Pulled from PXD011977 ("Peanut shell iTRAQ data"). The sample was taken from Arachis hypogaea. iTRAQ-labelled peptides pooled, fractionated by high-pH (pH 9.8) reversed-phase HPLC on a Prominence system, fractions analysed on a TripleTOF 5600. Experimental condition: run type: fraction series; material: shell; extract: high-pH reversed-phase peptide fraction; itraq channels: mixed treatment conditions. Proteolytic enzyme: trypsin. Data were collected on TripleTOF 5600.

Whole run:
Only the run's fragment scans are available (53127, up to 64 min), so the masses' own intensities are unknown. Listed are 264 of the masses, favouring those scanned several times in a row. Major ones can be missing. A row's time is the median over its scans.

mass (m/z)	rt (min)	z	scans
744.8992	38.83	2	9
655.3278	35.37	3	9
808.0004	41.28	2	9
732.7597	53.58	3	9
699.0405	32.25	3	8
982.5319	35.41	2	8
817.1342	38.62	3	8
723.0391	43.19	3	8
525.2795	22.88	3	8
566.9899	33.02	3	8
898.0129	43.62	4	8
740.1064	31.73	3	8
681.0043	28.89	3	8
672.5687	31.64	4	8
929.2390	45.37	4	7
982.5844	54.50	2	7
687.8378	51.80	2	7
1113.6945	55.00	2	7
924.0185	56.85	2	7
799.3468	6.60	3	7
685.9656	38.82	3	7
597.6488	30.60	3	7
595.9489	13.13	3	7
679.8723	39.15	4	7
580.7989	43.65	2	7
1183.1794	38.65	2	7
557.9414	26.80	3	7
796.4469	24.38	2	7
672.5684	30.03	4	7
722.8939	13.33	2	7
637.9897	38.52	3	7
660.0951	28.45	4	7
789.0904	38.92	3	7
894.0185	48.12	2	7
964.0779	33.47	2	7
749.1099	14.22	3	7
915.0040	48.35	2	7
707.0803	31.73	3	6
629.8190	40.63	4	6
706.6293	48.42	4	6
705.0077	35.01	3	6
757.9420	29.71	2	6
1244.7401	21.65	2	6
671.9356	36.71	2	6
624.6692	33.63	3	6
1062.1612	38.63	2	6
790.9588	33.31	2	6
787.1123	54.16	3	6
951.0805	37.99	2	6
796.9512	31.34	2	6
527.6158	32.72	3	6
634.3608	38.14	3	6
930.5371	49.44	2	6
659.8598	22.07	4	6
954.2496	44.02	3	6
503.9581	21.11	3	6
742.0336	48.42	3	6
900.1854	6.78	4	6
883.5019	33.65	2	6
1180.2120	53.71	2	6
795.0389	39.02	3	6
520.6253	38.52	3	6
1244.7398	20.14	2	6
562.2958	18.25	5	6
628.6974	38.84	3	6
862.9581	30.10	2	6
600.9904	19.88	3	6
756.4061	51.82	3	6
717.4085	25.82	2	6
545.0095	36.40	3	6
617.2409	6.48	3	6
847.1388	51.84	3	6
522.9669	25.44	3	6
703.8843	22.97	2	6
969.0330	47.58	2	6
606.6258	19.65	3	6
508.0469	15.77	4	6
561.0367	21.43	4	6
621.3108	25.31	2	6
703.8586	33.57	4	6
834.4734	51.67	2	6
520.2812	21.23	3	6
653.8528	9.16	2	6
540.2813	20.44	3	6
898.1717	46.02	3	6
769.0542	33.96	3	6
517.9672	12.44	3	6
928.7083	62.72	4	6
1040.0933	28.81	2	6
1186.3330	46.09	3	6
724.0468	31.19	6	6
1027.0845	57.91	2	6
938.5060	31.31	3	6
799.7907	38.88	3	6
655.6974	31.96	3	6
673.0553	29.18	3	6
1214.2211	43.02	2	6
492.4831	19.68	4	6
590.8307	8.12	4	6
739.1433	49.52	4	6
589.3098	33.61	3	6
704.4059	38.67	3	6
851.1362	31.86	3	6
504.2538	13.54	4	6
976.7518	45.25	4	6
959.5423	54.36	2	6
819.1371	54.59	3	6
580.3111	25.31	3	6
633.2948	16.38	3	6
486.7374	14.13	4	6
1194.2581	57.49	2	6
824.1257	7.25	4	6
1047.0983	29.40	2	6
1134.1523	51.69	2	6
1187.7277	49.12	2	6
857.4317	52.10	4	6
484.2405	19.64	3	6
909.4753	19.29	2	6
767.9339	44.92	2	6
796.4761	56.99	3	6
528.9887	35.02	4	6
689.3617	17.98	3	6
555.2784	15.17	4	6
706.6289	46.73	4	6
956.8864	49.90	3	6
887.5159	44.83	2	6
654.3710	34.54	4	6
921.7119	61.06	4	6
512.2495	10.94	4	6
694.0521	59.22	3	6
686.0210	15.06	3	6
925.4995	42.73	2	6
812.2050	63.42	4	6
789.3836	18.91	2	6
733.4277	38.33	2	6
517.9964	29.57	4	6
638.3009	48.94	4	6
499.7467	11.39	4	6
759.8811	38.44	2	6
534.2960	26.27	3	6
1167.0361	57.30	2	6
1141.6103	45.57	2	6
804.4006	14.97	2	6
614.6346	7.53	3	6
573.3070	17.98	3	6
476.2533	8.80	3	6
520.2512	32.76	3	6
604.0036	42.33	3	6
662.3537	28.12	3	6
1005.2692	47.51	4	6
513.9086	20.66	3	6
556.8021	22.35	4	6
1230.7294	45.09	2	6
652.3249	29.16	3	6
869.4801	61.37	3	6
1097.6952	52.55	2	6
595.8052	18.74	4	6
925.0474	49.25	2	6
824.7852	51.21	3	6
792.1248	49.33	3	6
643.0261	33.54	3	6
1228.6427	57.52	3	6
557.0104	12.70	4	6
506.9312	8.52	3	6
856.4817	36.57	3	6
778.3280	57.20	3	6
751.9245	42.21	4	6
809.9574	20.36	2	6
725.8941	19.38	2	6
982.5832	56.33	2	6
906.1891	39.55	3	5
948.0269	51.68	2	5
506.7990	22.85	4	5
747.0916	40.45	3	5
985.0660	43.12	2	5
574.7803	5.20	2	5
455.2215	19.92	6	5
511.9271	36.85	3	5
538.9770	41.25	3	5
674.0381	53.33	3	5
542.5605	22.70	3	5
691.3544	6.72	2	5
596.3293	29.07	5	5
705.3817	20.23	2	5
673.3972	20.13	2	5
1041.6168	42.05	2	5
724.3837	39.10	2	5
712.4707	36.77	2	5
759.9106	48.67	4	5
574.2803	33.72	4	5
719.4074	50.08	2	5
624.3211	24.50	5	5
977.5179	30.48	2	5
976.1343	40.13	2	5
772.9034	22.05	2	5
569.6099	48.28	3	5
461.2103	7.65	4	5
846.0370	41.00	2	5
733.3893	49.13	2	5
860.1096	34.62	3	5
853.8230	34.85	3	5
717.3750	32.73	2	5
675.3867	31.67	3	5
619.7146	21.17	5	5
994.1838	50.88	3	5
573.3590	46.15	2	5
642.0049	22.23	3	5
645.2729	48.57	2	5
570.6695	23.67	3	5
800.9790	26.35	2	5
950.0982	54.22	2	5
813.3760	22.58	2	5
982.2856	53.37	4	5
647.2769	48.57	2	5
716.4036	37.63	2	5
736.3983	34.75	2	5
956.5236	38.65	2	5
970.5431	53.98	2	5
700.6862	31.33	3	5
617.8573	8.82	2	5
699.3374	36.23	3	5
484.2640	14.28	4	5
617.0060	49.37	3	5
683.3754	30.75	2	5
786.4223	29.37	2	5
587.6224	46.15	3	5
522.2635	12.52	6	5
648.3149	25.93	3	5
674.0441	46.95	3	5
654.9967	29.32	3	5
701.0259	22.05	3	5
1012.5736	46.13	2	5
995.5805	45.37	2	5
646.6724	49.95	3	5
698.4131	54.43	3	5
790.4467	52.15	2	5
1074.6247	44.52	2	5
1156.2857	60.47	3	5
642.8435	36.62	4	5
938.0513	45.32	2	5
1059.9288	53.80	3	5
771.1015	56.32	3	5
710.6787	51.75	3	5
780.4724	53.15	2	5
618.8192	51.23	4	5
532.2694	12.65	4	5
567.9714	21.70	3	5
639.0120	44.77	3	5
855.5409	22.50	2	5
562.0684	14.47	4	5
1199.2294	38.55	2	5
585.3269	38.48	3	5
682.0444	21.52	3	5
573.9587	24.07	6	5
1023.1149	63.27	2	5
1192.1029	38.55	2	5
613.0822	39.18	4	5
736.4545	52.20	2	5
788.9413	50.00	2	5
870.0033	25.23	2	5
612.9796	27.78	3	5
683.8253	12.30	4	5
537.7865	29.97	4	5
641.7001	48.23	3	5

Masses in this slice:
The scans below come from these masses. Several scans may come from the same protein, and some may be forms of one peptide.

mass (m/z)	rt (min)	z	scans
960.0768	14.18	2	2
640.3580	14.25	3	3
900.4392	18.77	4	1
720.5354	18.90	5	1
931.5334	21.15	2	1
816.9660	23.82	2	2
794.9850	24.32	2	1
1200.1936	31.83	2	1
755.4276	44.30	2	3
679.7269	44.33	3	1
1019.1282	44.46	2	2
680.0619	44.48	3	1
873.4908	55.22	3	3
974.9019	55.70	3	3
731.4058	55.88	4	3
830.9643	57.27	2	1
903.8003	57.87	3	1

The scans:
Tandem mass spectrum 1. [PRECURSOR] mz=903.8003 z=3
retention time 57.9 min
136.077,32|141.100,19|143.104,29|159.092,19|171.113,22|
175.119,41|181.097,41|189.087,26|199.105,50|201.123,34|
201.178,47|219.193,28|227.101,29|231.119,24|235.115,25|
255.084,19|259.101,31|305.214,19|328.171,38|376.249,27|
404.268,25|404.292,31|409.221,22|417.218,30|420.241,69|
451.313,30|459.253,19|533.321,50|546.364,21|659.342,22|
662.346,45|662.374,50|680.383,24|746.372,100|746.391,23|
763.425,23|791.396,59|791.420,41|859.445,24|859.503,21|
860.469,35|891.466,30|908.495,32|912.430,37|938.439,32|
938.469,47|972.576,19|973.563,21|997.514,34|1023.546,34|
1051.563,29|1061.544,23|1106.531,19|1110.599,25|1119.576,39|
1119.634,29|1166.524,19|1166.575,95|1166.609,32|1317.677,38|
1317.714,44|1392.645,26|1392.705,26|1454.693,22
Peptide matches: {"[iTRAQ8plex]-DLEEFLDPEPTFLLSELNQR": "99%"}
Fragment annotation: y1 = 175.119; intact tag = 305.214; y3 = 417.218; b1 = 420.241; b2 = 533.321; y5 = 659.342; b3 = 662.374; y6 = 746.372; b4 = 791.420; b5 = 938.469; b6 = 1051.563; y9 = 1119.634; b7 = 1166.575; y11 = 1317.714; b9 = 1392.705

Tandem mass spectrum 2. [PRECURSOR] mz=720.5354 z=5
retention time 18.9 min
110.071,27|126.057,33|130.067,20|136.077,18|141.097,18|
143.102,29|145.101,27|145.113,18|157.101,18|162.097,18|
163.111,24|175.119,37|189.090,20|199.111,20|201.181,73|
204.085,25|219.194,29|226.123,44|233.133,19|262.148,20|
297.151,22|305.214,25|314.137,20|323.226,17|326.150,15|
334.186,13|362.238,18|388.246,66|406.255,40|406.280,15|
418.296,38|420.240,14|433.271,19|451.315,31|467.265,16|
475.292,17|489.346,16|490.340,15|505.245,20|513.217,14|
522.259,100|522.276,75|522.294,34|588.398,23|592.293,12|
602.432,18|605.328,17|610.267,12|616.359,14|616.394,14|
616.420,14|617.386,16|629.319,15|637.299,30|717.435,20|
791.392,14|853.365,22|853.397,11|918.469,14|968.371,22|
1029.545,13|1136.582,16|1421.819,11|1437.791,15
Peptide matches: {"[iTRAQ8plex]-TPIPESPQADTPQTTSGTSSETLDSEDPYSR": "60%"}
Fragment annotation: Y immonium = 136.077; y1 = 175.119; y2 = 262.148; b1 = 406.255; y4-NH3 = 505.245; y4 = 522.259; a3 = 588.398; b3 = 616.394; y5 = 637.299; y7 = 853.365

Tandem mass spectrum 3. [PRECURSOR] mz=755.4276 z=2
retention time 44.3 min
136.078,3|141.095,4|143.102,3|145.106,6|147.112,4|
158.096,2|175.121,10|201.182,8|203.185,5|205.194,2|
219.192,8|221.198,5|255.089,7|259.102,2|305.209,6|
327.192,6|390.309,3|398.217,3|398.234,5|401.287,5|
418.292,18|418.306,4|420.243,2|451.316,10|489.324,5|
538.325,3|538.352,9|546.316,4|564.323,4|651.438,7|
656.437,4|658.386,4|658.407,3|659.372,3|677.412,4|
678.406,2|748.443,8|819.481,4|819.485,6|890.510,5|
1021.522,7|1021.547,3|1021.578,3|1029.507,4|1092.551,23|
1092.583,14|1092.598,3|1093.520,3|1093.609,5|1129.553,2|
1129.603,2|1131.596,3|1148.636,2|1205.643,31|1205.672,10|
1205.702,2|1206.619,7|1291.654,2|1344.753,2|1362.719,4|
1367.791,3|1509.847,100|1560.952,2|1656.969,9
Peptide matches: {"[iTRAQ8plex]-IASFEQELLR": "98%"}
Fragment annotation: y1 = 175.121; a1 = 390.309; y3 = 401.287; b1 = 418.292; y5 = 658.386; y8 = 1021.522; b7-NH3 = 1092.551; y9 = 1092.583; b8-NH3 = 1205.643; prec = 1509.847

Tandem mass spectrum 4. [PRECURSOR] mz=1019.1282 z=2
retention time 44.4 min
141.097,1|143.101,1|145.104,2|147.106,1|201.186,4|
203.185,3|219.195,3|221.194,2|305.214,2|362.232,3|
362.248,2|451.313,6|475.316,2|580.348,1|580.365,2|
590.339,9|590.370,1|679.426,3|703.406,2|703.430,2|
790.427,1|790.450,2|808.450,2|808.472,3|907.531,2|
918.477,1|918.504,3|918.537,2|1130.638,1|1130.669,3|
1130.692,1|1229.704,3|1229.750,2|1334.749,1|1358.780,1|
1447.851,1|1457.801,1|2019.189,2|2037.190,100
Peptide matches: {"[iTRAQ8plex]-GLDLSQVLVEVEK[iTRAQ8plex]": "99%"}
Fragment annotation: intact tag = 305.214; b1 = 362.232; y1 = 451.313; b2 = 475.316; y2 = 580.365; b3 = 590.339; y3 = 679.426; b4 = 703.430; b5 = 790.450; y4 = 808.472; y5 = 907.531; b6 = 918.504; b8 = 1130.669; b9 = 1229.750; b10 = 1358.780; y10 = 1447.851; prec = 2037.190

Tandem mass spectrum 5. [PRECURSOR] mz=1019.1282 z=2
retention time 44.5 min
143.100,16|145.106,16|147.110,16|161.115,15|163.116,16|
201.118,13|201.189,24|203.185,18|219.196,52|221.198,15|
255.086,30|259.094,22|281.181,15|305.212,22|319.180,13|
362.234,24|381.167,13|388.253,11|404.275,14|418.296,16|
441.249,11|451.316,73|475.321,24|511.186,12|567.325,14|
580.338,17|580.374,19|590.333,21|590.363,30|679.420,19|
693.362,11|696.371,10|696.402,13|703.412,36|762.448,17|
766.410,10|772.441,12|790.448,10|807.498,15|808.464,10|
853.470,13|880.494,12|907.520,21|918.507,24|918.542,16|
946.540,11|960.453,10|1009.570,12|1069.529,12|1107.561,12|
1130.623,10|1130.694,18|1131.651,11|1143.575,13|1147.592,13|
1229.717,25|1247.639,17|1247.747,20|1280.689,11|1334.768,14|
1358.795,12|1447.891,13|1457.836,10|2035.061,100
The same precursor as scan 4 and at about the same time. The peaks in common include that scan's b5, b6, b8, b10, y1, y3, y4 and y5.
Peptide matches: {"[iTRAQ8plex]-GLDLSQVLVEVEK[iTRAQ8plex]": "99%"}
Fragment annotation: intact tag = 305.212; b1 = 362.234; y1 = 451.316; b2 = 475.321; b3 = 590.333; y3 = 679.420; b4 = 703.412; b5-H2O = 772.441; b5 = 790.448; y4 = 808.464; y5 = 907.520; b6 = 918.507; b8 = 1130.694; b9 = 1229.717; y8 = 1247.747; y9 = 1334.768; b10 = 1358.795; y10 = 1447.891; b11 = 1457.836

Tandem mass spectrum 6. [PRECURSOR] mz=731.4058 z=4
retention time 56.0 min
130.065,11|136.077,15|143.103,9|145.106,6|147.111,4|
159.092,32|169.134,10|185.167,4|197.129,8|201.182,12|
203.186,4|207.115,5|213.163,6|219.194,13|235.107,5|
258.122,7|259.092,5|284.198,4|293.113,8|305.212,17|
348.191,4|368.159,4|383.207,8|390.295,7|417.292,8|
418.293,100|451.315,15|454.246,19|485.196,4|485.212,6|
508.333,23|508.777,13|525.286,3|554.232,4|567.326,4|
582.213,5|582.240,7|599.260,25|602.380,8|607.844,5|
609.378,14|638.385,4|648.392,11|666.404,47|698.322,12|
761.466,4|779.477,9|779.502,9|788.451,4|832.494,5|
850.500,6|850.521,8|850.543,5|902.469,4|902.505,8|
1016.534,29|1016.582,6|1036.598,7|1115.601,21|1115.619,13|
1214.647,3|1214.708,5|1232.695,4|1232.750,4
Peptide matches: {"[iTRAQ8plex]-IPSWNNVVLAYEPVWAIGTGK[iTRAQ8plex]": "99%"}
Fragment annotation: Y immonium = 136.077; W immonium = 159.092; int PV = 197.129; int AY = 235.107; int WA = 258.122; int YE = 293.113; intact tag = 305.212; int LAY = 348.191; int PVW = 383.207; a1 = 390.295; b1 = 418.293; y1 = 451.315; int PSWN = 485.212; y2 = 508.333; int PVWAI = 567.326; b3 = 602.380; y3 = 609.378; y4-H2O = 648.392; y4 = 666.404; int PSWNNV = 698.322; y5-H2O = 761.466; y5 = 779.502; b4 = 788.451; y6 = 850.521; b5 = 902.505; b6 = 1016.534; y7 = 1036.598; b7 = 1115.619; y9-H2O = 1214.708; y9 = 1232.750

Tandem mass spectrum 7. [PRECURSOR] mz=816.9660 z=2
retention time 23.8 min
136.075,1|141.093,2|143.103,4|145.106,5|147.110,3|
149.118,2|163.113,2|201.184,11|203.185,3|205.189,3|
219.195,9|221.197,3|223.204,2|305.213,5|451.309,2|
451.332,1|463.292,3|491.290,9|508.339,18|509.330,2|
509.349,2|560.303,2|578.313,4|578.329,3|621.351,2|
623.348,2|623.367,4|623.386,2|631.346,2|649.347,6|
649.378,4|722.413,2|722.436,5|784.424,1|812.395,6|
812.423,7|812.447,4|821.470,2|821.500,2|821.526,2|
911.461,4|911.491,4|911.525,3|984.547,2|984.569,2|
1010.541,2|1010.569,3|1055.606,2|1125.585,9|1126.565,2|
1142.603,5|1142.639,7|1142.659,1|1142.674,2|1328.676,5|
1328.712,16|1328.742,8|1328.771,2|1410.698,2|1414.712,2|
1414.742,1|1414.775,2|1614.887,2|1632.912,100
Peptide matches: {"[iTRAQ8plex]-WSAYVVDGK[iTRAQ8plex]": "99%"}
Fragment annotation: Y immonium = 136.075; intact tag = 305.213; a1 = 463.292; b1 = 491.290; y2 = 508.339; b2-H2O = 560.303; b2 = 578.329; y3 = 623.367; b3-H2O = 631.346; y4 = 722.436; b4 = 812.423; y5 = 821.500; b5 = 911.491; y6 = 984.569; b6 = 1010.569; y7 = 1055.606; b7 = 1125.585; y8 = 1142.639; prec = 1632.912

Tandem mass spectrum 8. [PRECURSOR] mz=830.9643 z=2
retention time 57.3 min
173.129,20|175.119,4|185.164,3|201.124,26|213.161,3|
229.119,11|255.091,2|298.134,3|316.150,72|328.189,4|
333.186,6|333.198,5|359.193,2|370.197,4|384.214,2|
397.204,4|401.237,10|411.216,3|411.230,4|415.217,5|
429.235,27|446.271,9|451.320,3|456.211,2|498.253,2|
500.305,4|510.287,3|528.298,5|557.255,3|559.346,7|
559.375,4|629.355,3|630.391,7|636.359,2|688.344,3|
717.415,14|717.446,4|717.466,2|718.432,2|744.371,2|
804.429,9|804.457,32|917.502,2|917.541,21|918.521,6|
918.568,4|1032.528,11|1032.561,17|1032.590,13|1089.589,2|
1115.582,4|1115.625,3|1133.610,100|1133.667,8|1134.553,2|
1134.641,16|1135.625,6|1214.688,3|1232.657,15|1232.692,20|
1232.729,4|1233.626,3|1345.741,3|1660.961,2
Peptide matches: {"SLDLVTDLSSALLGTR": "99%"}
Fragment annotation: a2 = 173.129; y1 = 175.119; int LV-CO = 185.164; b2 = 201.124; int LV = 213.161; int LD = 229.119; b3-H2O = 298.134; b3 = 316.150; int DLV = 328.189; y3 = 333.186; int LSSA = 359.193; a4 = 401.237; b4-H2O = 411.230; b4 = 429.235; y4 = 446.271; a5 = 500.305; b5-H2O = 510.287; b5 = 528.298; y5 = 559.346; b6 = 629.355; y6 = 630.391; y7 = 717.415; b7 = 744.371; y8 = 804.457; y9 = 917.541; y10 = 1032.561; y11-H2O = 1115.625; y11 = 1133.610; y12-H2O = 1214.688; y12 = 1232.692

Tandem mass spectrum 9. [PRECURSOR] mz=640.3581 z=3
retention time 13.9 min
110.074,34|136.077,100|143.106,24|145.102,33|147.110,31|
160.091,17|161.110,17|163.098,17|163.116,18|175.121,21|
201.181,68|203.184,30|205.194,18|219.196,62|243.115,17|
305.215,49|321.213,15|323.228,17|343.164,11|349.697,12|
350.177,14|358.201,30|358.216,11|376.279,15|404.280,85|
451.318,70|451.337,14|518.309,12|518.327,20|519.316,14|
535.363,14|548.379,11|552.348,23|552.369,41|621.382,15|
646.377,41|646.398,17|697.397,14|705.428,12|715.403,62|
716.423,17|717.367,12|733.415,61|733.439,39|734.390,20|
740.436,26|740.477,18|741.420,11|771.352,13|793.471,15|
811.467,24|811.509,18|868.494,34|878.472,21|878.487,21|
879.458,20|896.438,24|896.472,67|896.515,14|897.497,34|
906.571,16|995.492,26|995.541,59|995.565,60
Peptide matches: {"[iTRAQ8plex]-VNQSYVIATSTK[iTRAQ8plex]": "99%"}
Fragment annotation: Y immonium = 136.077; a1 = 376.279; b1 = 404.280; y1 = 451.318; b2 = 518.327; y2 = 552.369; y3-H2O = 621.382; b3 = 646.377; b4-H2O = 715.403; b4 = 733.415; y4 = 740.436; y5-H2O = 793.471; y5 = 811.467; b5-H2O = 878.472; b5-NH3 = 879.458; b5 = 896.472; y6-H2O = 906.571; b6 = 995.541

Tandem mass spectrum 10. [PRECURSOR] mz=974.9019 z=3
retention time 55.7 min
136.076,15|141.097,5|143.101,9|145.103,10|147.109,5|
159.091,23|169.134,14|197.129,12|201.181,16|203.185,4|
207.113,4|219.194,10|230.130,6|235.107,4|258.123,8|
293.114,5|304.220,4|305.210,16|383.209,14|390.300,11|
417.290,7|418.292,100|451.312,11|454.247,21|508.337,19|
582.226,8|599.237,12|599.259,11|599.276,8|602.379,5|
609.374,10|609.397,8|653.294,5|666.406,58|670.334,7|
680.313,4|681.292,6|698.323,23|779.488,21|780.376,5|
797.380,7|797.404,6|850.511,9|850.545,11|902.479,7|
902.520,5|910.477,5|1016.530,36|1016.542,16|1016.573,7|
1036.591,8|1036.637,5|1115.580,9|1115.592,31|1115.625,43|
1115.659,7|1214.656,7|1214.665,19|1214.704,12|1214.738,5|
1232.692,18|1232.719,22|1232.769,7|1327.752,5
Same neutral mass as scan 6, in a different charge state and at about the same time. The peaks in common include that scan's b5, b6, b7, y1, y2, y4, y5 and y7.
Peptide matches: {"[iTRAQ8plex]-IPSWNNVVLAYEPVWAIGTGK[iTRAQ8plex]": "99%"}
Fragment annotation: Y immonium = 136.076; W immonium = 159.091; int PV-CO = 169.134; int PV = 197.129; int AY-CO = 207.113; int AY = 235.107; int WA = 258.123; int YE = 293.114; intact tag = 305.210; int PVW = 383.209; a1 = 390.300; b1 = 418.292; y1 = 451.312; y2 = 508.337; int PSWNN = 599.259; b3 = 602.379; y3 = 609.397; y4 = 666.406; int PSWNNV = 698.323; y5 = 779.488; y6 = 850.545; b5 = 902.520; b6 = 1016.542; y7 = 1036.591; b7 = 1115.625; b8 = 1214.665; y9-H2O = 1214.704; y9 = 1232.719; b9 = 1327.752

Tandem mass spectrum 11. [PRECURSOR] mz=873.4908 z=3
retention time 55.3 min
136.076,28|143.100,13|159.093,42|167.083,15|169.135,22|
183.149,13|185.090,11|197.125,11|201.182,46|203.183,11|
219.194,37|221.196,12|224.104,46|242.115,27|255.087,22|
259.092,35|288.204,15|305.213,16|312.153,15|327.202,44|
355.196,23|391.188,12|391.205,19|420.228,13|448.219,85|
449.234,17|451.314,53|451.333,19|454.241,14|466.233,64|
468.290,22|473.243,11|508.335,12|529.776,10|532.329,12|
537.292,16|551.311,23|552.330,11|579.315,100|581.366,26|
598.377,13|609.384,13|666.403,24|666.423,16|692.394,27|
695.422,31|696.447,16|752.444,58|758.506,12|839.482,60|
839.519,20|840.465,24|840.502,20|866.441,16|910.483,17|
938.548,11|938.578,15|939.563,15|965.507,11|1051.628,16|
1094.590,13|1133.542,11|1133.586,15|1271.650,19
Relative to scan 6, this peptide measures about 304.14 Da lighter. Recurring here: scan 6's y1, y2, y3 and y4.
Peptide matches: {"IPSWNNVVLAYEPVWAIGTGK[iTRAQ8plex]": "80%"}
Fragment annotation: Y immonium = 136.076; W immonium = 159.093; a2 = 183.149; intact tag = 305.213; y1 = 451.314; y2 = 508.335; y3 = 609.384; y4 = 666.403; b10 = 1094.590

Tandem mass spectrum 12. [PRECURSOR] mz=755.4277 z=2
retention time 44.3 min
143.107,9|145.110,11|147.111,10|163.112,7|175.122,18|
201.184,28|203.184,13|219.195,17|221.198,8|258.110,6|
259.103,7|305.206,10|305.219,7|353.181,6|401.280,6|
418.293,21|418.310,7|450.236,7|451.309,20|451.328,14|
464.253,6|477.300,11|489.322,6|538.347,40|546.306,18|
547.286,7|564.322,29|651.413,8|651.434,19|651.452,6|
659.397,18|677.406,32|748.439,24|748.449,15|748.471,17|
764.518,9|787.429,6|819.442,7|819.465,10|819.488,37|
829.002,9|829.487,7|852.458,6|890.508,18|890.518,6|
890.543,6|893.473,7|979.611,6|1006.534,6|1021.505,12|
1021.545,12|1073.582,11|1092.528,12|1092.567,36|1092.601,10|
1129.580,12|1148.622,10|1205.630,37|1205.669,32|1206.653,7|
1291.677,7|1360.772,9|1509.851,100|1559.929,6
The same precursor as scan 3 and at about the same time. Shared peaks include that scan's b1, y1, y3, y8 and y9.
Peptide matches: {"[iTRAQ8plex]-IASFEQELLR": "90%"}
Fragment annotation: y1 = 175.122; y3 = 401.280; b1 = 418.293; y6 = 787.429; y8 = 1021.545; y9 = 1092.567; b8-NH3 = 1205.630; prec = 1509.851

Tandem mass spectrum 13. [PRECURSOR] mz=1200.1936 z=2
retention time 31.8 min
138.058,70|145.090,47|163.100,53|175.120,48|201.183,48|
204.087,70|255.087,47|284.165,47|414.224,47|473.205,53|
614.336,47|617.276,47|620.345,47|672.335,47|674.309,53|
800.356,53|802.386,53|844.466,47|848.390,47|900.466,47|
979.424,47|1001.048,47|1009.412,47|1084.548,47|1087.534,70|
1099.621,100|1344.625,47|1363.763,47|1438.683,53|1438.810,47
Peptide matches: unknown

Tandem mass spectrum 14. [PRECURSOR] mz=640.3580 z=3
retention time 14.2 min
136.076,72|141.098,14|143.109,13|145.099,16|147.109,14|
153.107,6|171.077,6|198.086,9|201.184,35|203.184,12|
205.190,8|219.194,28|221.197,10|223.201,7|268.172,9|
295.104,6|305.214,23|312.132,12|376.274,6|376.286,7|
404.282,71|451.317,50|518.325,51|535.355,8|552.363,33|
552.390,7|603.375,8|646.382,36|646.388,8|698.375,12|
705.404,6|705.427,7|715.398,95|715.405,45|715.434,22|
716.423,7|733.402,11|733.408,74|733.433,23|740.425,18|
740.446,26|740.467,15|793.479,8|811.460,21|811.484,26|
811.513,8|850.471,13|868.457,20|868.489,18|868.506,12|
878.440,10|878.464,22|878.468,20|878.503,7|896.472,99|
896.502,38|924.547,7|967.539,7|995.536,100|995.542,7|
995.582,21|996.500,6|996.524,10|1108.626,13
The same precursor as scan 9 and at about the same time. Recurring here: that scan's b3, b4, b5, b6, y1, y2, y4 and y5.
Peptide matches: {"[iTRAQ8plex]-VNQSYVIATSTK[iTRAQ8plex]": "99%"}
Fragment annotation: Y immonium = 136.076; y2-NH3++ = 268.172; intact tag = 305.214; a1 = 376.286; b1 = 404.282; y1 = 451.317; b2 = 518.325; y2 = 552.363; b3 = 646.382; b4-H2O = 715.405; b4 = 733.408; y4 = 740.446; y5-H2O = 793.479; y5 = 811.484; b5-H2O = 878.468; b5 = 896.472; b6 = 995.542; b7 = 1108.626

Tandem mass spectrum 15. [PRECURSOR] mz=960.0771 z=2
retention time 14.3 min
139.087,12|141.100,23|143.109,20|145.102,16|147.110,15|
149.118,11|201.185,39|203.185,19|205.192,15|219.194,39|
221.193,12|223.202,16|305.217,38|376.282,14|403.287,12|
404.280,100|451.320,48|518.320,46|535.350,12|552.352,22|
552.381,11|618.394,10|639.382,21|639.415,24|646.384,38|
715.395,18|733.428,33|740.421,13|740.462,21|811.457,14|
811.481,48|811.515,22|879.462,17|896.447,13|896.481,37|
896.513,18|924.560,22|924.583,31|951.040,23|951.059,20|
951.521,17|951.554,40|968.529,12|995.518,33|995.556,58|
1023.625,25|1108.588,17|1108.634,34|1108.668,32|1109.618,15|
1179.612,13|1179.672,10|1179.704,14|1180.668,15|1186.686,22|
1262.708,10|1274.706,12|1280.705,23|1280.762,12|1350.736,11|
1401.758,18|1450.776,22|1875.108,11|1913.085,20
The same neutral mass as scan 9, in a different charge state and at about the same time. Shared peaks include scan 9's b1, b2, b3, b4, b5, b6, y1 and y5.
Peptide matches: {"[iTRAQ8plex]-VNQSYVIATSTK[iTRAQ8plex]": "99%"}
Fragment annotation: a1 = 376.282; b1 = 404.280; y1 = 451.320; b2 = 518.320; y2-NH3 = 535.350; a3 = 618.394; b3 = 646.384; b4-H2O = 715.395; b4 = 733.428; y5 = 811.481; b5-NH3 = 879.462; b5 = 896.481; y6 = 924.560; prec-H2O++ = 951.059; prec-NH3++ = 951.554; b6 = 995.556; y7 = 1023.625; b7 = 1108.634; b8 = 1179.672; y8 = 1186.686; b9-H2O = 1262.708; b9 = 1280.705; b10-NH3 = 1350.736; b11-H2O = 1450.776

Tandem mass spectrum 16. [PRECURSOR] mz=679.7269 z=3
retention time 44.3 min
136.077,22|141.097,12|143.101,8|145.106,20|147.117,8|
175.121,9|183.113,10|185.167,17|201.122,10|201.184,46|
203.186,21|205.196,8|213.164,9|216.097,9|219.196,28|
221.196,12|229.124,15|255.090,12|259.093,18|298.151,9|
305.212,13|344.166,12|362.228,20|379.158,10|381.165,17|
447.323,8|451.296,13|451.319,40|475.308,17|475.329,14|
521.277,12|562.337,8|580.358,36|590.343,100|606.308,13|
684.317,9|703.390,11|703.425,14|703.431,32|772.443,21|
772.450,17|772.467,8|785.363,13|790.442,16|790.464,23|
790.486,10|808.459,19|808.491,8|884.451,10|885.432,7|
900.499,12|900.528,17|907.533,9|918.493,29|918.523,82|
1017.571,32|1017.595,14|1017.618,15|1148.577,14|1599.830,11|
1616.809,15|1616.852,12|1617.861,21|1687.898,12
Same neutral mass as scan 4, at another charge and at about the same time. Recurring here: scan 4's b3, b4, b5, b6, y1, y2, y4 and y5.
Peptide matches: {"[iTRAQ8plex]-GLDLSQVLVEVEK[iTRAQ8plex]": "99%"}
Fragment annotation: intact tag = 305.212; b1 = 362.228; a2 = 447.323; y1 = 451.319; y2 = 580.358; b3 = 590.343; b4 = 703.431; b5-H2O = 772.450; b5 = 790.464; y4 = 808.459; b6-H2O = 900.499; y5 = 907.533; b6 = 918.523; b7 = 1017.595

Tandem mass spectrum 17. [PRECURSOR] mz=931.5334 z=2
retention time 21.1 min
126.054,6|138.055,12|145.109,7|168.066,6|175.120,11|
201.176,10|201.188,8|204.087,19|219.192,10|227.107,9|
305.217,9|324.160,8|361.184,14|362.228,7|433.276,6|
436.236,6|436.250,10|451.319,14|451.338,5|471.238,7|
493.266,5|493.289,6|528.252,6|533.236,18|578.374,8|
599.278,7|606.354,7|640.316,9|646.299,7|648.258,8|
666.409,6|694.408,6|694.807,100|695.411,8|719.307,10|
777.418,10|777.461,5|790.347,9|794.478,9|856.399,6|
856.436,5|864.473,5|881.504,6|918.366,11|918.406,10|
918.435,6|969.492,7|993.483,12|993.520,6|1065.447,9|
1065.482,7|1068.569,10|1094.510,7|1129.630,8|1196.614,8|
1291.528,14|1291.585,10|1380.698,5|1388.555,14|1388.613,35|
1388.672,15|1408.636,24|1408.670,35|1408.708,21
Peptide matches: {"[iTRAQ8plex]-GAYMELVQSQK[iTRAQ8plex]": "90%"}
Fragment annotation: b1 = 362.228; b2 = 433.276; y1 = 451.319; y3 = 666.409; y4 = 794.478; b6 = 969.492; b7 = 1068.569; b8 = 1196.614

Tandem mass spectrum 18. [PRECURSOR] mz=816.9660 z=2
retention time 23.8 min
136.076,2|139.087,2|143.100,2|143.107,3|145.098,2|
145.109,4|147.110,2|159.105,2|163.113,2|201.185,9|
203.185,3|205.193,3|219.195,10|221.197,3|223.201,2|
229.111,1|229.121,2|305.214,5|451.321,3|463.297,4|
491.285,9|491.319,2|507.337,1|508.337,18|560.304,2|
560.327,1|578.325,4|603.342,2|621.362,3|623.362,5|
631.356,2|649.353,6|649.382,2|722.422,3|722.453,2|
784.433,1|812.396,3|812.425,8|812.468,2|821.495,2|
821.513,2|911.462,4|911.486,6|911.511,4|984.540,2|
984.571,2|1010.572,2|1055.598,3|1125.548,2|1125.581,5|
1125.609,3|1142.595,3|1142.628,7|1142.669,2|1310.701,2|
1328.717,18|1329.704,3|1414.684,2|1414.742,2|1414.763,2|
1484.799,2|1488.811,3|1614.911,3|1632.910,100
Same precursor as scan 7 and at about the same time. Shared peaks include scan 7's b7, y2, y3, y4, y5, y6, y7 and y8.
Peptide matches: {"[iTRAQ8plex]-WSAYVVDGK[iTRAQ8plex]": "99%"}
Fragment annotation: Y immonium = 136.076; y1 = 451.321; a1 = 463.297; b1 = 491.285; y2-NH3 = 491.319; y2 = 508.337; b2-H2O = 560.304; b2 = 578.325; a3 = 621.362; y3 = 623.362; b3-H2O = 631.356; b3 = 649.353; y4 = 722.422; b4 = 812.425; y5 = 821.495; b5 = 911.486; y6 = 984.571; b6 = 1010.572; y7 = 1055.598; b7 = 1125.581; y8-NH3 = 1125.609; y8 = 1142.628; prec = 1632.910

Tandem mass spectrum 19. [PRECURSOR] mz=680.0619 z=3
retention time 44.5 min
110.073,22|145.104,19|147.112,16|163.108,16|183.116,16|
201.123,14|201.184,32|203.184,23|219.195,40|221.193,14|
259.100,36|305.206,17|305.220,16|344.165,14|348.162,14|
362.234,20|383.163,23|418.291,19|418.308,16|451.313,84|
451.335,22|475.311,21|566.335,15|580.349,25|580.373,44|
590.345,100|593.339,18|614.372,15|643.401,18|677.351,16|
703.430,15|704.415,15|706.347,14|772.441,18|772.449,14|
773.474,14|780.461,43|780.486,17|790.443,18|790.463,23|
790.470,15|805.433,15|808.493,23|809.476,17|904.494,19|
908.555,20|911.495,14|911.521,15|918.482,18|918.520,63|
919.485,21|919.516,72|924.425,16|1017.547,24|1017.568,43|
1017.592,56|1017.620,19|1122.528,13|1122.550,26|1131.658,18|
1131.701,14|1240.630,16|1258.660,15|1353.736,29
Peptide matches: {"[iTRAQ8plex]-GLDLSQVLVEVEK[iTRAQ8plex] as its M+1 isotope": "60%"}
Fragment annotation: b1 = 362.234; y1 = 451.313; b3 = 590.345; b4 = 703.430; b5-H2O = 772.449; b5 = 790.463; b6 = 918.520; b6 isotope = 919.516; b7 = 1017.592

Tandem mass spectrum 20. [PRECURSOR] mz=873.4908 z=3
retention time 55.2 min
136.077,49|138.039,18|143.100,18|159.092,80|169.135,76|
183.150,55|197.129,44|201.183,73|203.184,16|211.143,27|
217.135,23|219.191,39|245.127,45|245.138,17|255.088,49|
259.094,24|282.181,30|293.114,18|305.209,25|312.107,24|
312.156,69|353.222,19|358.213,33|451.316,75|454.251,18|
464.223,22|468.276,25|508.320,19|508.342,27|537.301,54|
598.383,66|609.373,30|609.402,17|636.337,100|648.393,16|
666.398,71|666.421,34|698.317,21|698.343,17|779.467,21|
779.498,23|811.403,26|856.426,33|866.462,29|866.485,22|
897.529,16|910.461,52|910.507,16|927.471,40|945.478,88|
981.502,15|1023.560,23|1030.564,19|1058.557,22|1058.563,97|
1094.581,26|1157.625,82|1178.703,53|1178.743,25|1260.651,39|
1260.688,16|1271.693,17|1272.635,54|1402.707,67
Relative to scan 6, this peptide measures about 304.14 Da lighter. The peaks in common include scan 6's y1, y2, y3, y4 and y5.
Peptide matches: {"IPSWNNVVLAYEPVWAIGTGK[iTRAQ8plex]": "90%"}
Fragment annotation: Y immonium = 136.077; W immonium = 159.092; a2 = 183.150; b2 = 211.143; intact tag = 305.209; y1 = 451.316; y2 = 508.342; y3 = 609.373; y4-H2O = 648.393; y4 = 666.398; int PSWNNV = 698.317; y5 = 779.498; b7 = 811.403; b8 = 910.461; b9 = 1023.560; b10 = 1094.581

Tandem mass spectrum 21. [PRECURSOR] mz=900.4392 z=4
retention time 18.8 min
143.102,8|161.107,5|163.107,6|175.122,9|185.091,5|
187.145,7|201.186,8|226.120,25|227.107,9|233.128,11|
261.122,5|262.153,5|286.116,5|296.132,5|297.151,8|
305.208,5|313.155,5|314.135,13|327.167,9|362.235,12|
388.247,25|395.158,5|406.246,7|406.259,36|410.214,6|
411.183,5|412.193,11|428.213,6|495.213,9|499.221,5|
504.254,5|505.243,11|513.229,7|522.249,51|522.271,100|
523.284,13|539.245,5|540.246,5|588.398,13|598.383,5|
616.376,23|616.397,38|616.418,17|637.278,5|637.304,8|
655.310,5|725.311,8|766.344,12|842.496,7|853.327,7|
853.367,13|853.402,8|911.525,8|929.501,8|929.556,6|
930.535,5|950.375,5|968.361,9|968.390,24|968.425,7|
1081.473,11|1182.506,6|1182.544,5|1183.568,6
Peptide matches: {"[iTRAQ8plex]-TPIPESPQADTPQTTSGTSSETLDSEDPYSR": "90%"}
Fragment annotation: y1 = 175.122; int PQ = 226.120; y2 = 262.153; int SPQ = 313.155; int PES = 314.135; int TPQ = 327.167; b1 = 406.259; int TPQT = 428.213; y4-H2O = 504.254; y4-NH3 = 505.243; y4 = 522.271; a3 = 588.398; b3-H2O = 598.383; b3 = 616.397; y5 = 637.304; y6 = 766.344; b5 = 842.496; y7 = 853.367; b6-H2O = 911.525; y8-H2O = 950.375; y8 = 968.390; y9 = 1081.473; y10 = 1182.544

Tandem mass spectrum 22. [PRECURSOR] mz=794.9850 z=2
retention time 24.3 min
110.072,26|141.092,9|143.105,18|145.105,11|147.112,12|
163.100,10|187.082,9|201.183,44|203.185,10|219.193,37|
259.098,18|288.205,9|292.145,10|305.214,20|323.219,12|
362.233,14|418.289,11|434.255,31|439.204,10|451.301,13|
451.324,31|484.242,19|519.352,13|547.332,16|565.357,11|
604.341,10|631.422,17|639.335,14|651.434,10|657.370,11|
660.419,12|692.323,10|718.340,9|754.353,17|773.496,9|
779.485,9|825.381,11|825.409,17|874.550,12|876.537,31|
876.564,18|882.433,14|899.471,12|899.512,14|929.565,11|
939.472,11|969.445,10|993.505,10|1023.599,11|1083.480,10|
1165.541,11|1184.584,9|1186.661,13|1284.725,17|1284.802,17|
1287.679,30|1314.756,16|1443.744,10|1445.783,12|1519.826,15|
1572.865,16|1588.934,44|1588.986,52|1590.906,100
Peptide matches: {"[iTRAQ8plex]-ELILTTYK[iTRAQ8plex]": "70%"}
Fragment annotation: b1 = 434.255; y1 = 451.324; a2 = 519.352; b2 = 547.332; b3 = 660.419; b4 = 773.496; b5 = 874.550; y5 = 929.565

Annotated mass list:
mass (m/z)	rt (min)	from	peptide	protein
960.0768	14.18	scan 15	[iTRAQ8plex]-VNQSYVIATSTK[iTRAQ8plex]	60S ribosomal protein L6 (A0A444YQZ9)
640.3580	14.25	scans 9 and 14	[iTRAQ8plex]-VNQSYVIATSTK[iTRAQ8plex]	60S ribosomal protein L6 (A0A444YQZ9)
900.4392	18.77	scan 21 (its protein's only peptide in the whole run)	[iTRAQ8plex]-TPIPESPQADTPQTTSGTSSETLDSEDPYSR	Protein NRT1/ PTR FAMILY 4.6 (A0A444ZV86) (rests on one peptide)
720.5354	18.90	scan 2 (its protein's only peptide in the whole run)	[iTRAQ8plex]-TPIPESPQADTPQTTSGTSSETLDSEDPYSR (uncertain)	Protein NRT1/ PTR FAMILY 4.6 (A0A444ZV86), if the peptide is right (rests on one peptide)
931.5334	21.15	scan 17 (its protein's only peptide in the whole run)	[iTRAQ8plex]-GAYMELVQSQK[iTRAQ8plex]	Uncharacterized protein (A0A444YLF8) (rests on one peptide)
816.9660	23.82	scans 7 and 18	[iTRAQ8plex]-WSAYVVDGK[iTRAQ8plex]	Glutaredoxin-dependent peroxiredoxin (A0A444ZCL3)
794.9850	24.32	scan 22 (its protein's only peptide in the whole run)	[iTRAQ8plex]-ELILTTYK[iTRAQ8plex] (uncertain)	Manganese-transporting ATPase PDR2 (A0A445C1J5), if the peptide is right (rests on one peptide)
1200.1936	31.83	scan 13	unknown	-
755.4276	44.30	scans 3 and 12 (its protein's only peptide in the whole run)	[iTRAQ8plex]-IASFEQELLR	Filament-like plant protein (A0A444YGD4) (rests on one peptide)
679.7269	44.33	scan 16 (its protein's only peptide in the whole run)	[iTRAQ8plex]-GLDLSQVLVEVEK[iTRAQ8plex]	Inositol-1,4,5-trisphosphate 5-phosphatase (A0A444YF28) (rests on one peptide)
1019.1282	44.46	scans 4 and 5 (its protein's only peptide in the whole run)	[iTRAQ8plex]-GLDLSQVLVEVEK[iTRAQ8plex]	Inositol-1,4,5-trisphosphate 5-phosphatase (A0A444YF28) (rests on one peptide)
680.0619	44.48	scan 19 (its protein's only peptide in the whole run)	[iTRAQ8plex]-GLDLSQVLVEVEK[iTRAQ8plex] as its M+1 isotope (uncertain)	Inositol-1,4,5-trisphosphate 5-phosphatase (A0A444YF28), if the peptide is right (rests on one peptide)
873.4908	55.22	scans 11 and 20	IPSWNNVVLAYEPVWAIGTGK[iTRAQ8plex]	Triosephosphate isomerase (A0A445BVJ1)
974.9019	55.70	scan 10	[iTRAQ8plex]-IPSWNNVVLAYEPVWAIGTGK[iTRAQ8plex]	Triosephosphate isomerase (A0A445BVJ1)
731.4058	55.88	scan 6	[iTRAQ8plex]-IPSWNNVVLAYEPVWAIGTGK[iTRAQ8plex]	Triosephosphate isomerase (A0A445BVJ1)
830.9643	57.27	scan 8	SLDLVTDLSSALLGTR	Glutaredoxin-dependent peroxiredoxin (A0A444ZCL3)
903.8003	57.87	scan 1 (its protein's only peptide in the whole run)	[iTRAQ8plex]-DLEEFLDPEPTFLLSELNQR	GPN-loop GTPase 3 (A0A444Z1K4) (rests on one peptide)

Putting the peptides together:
- Scans 7, 8 and 18: 2 peptides of Glutaredoxin-dependent peroxiredoxin (Ahy_B04g069410, A0A444ZCL3). These scans cover residues 179-194 and 198-206 of its 231 residues.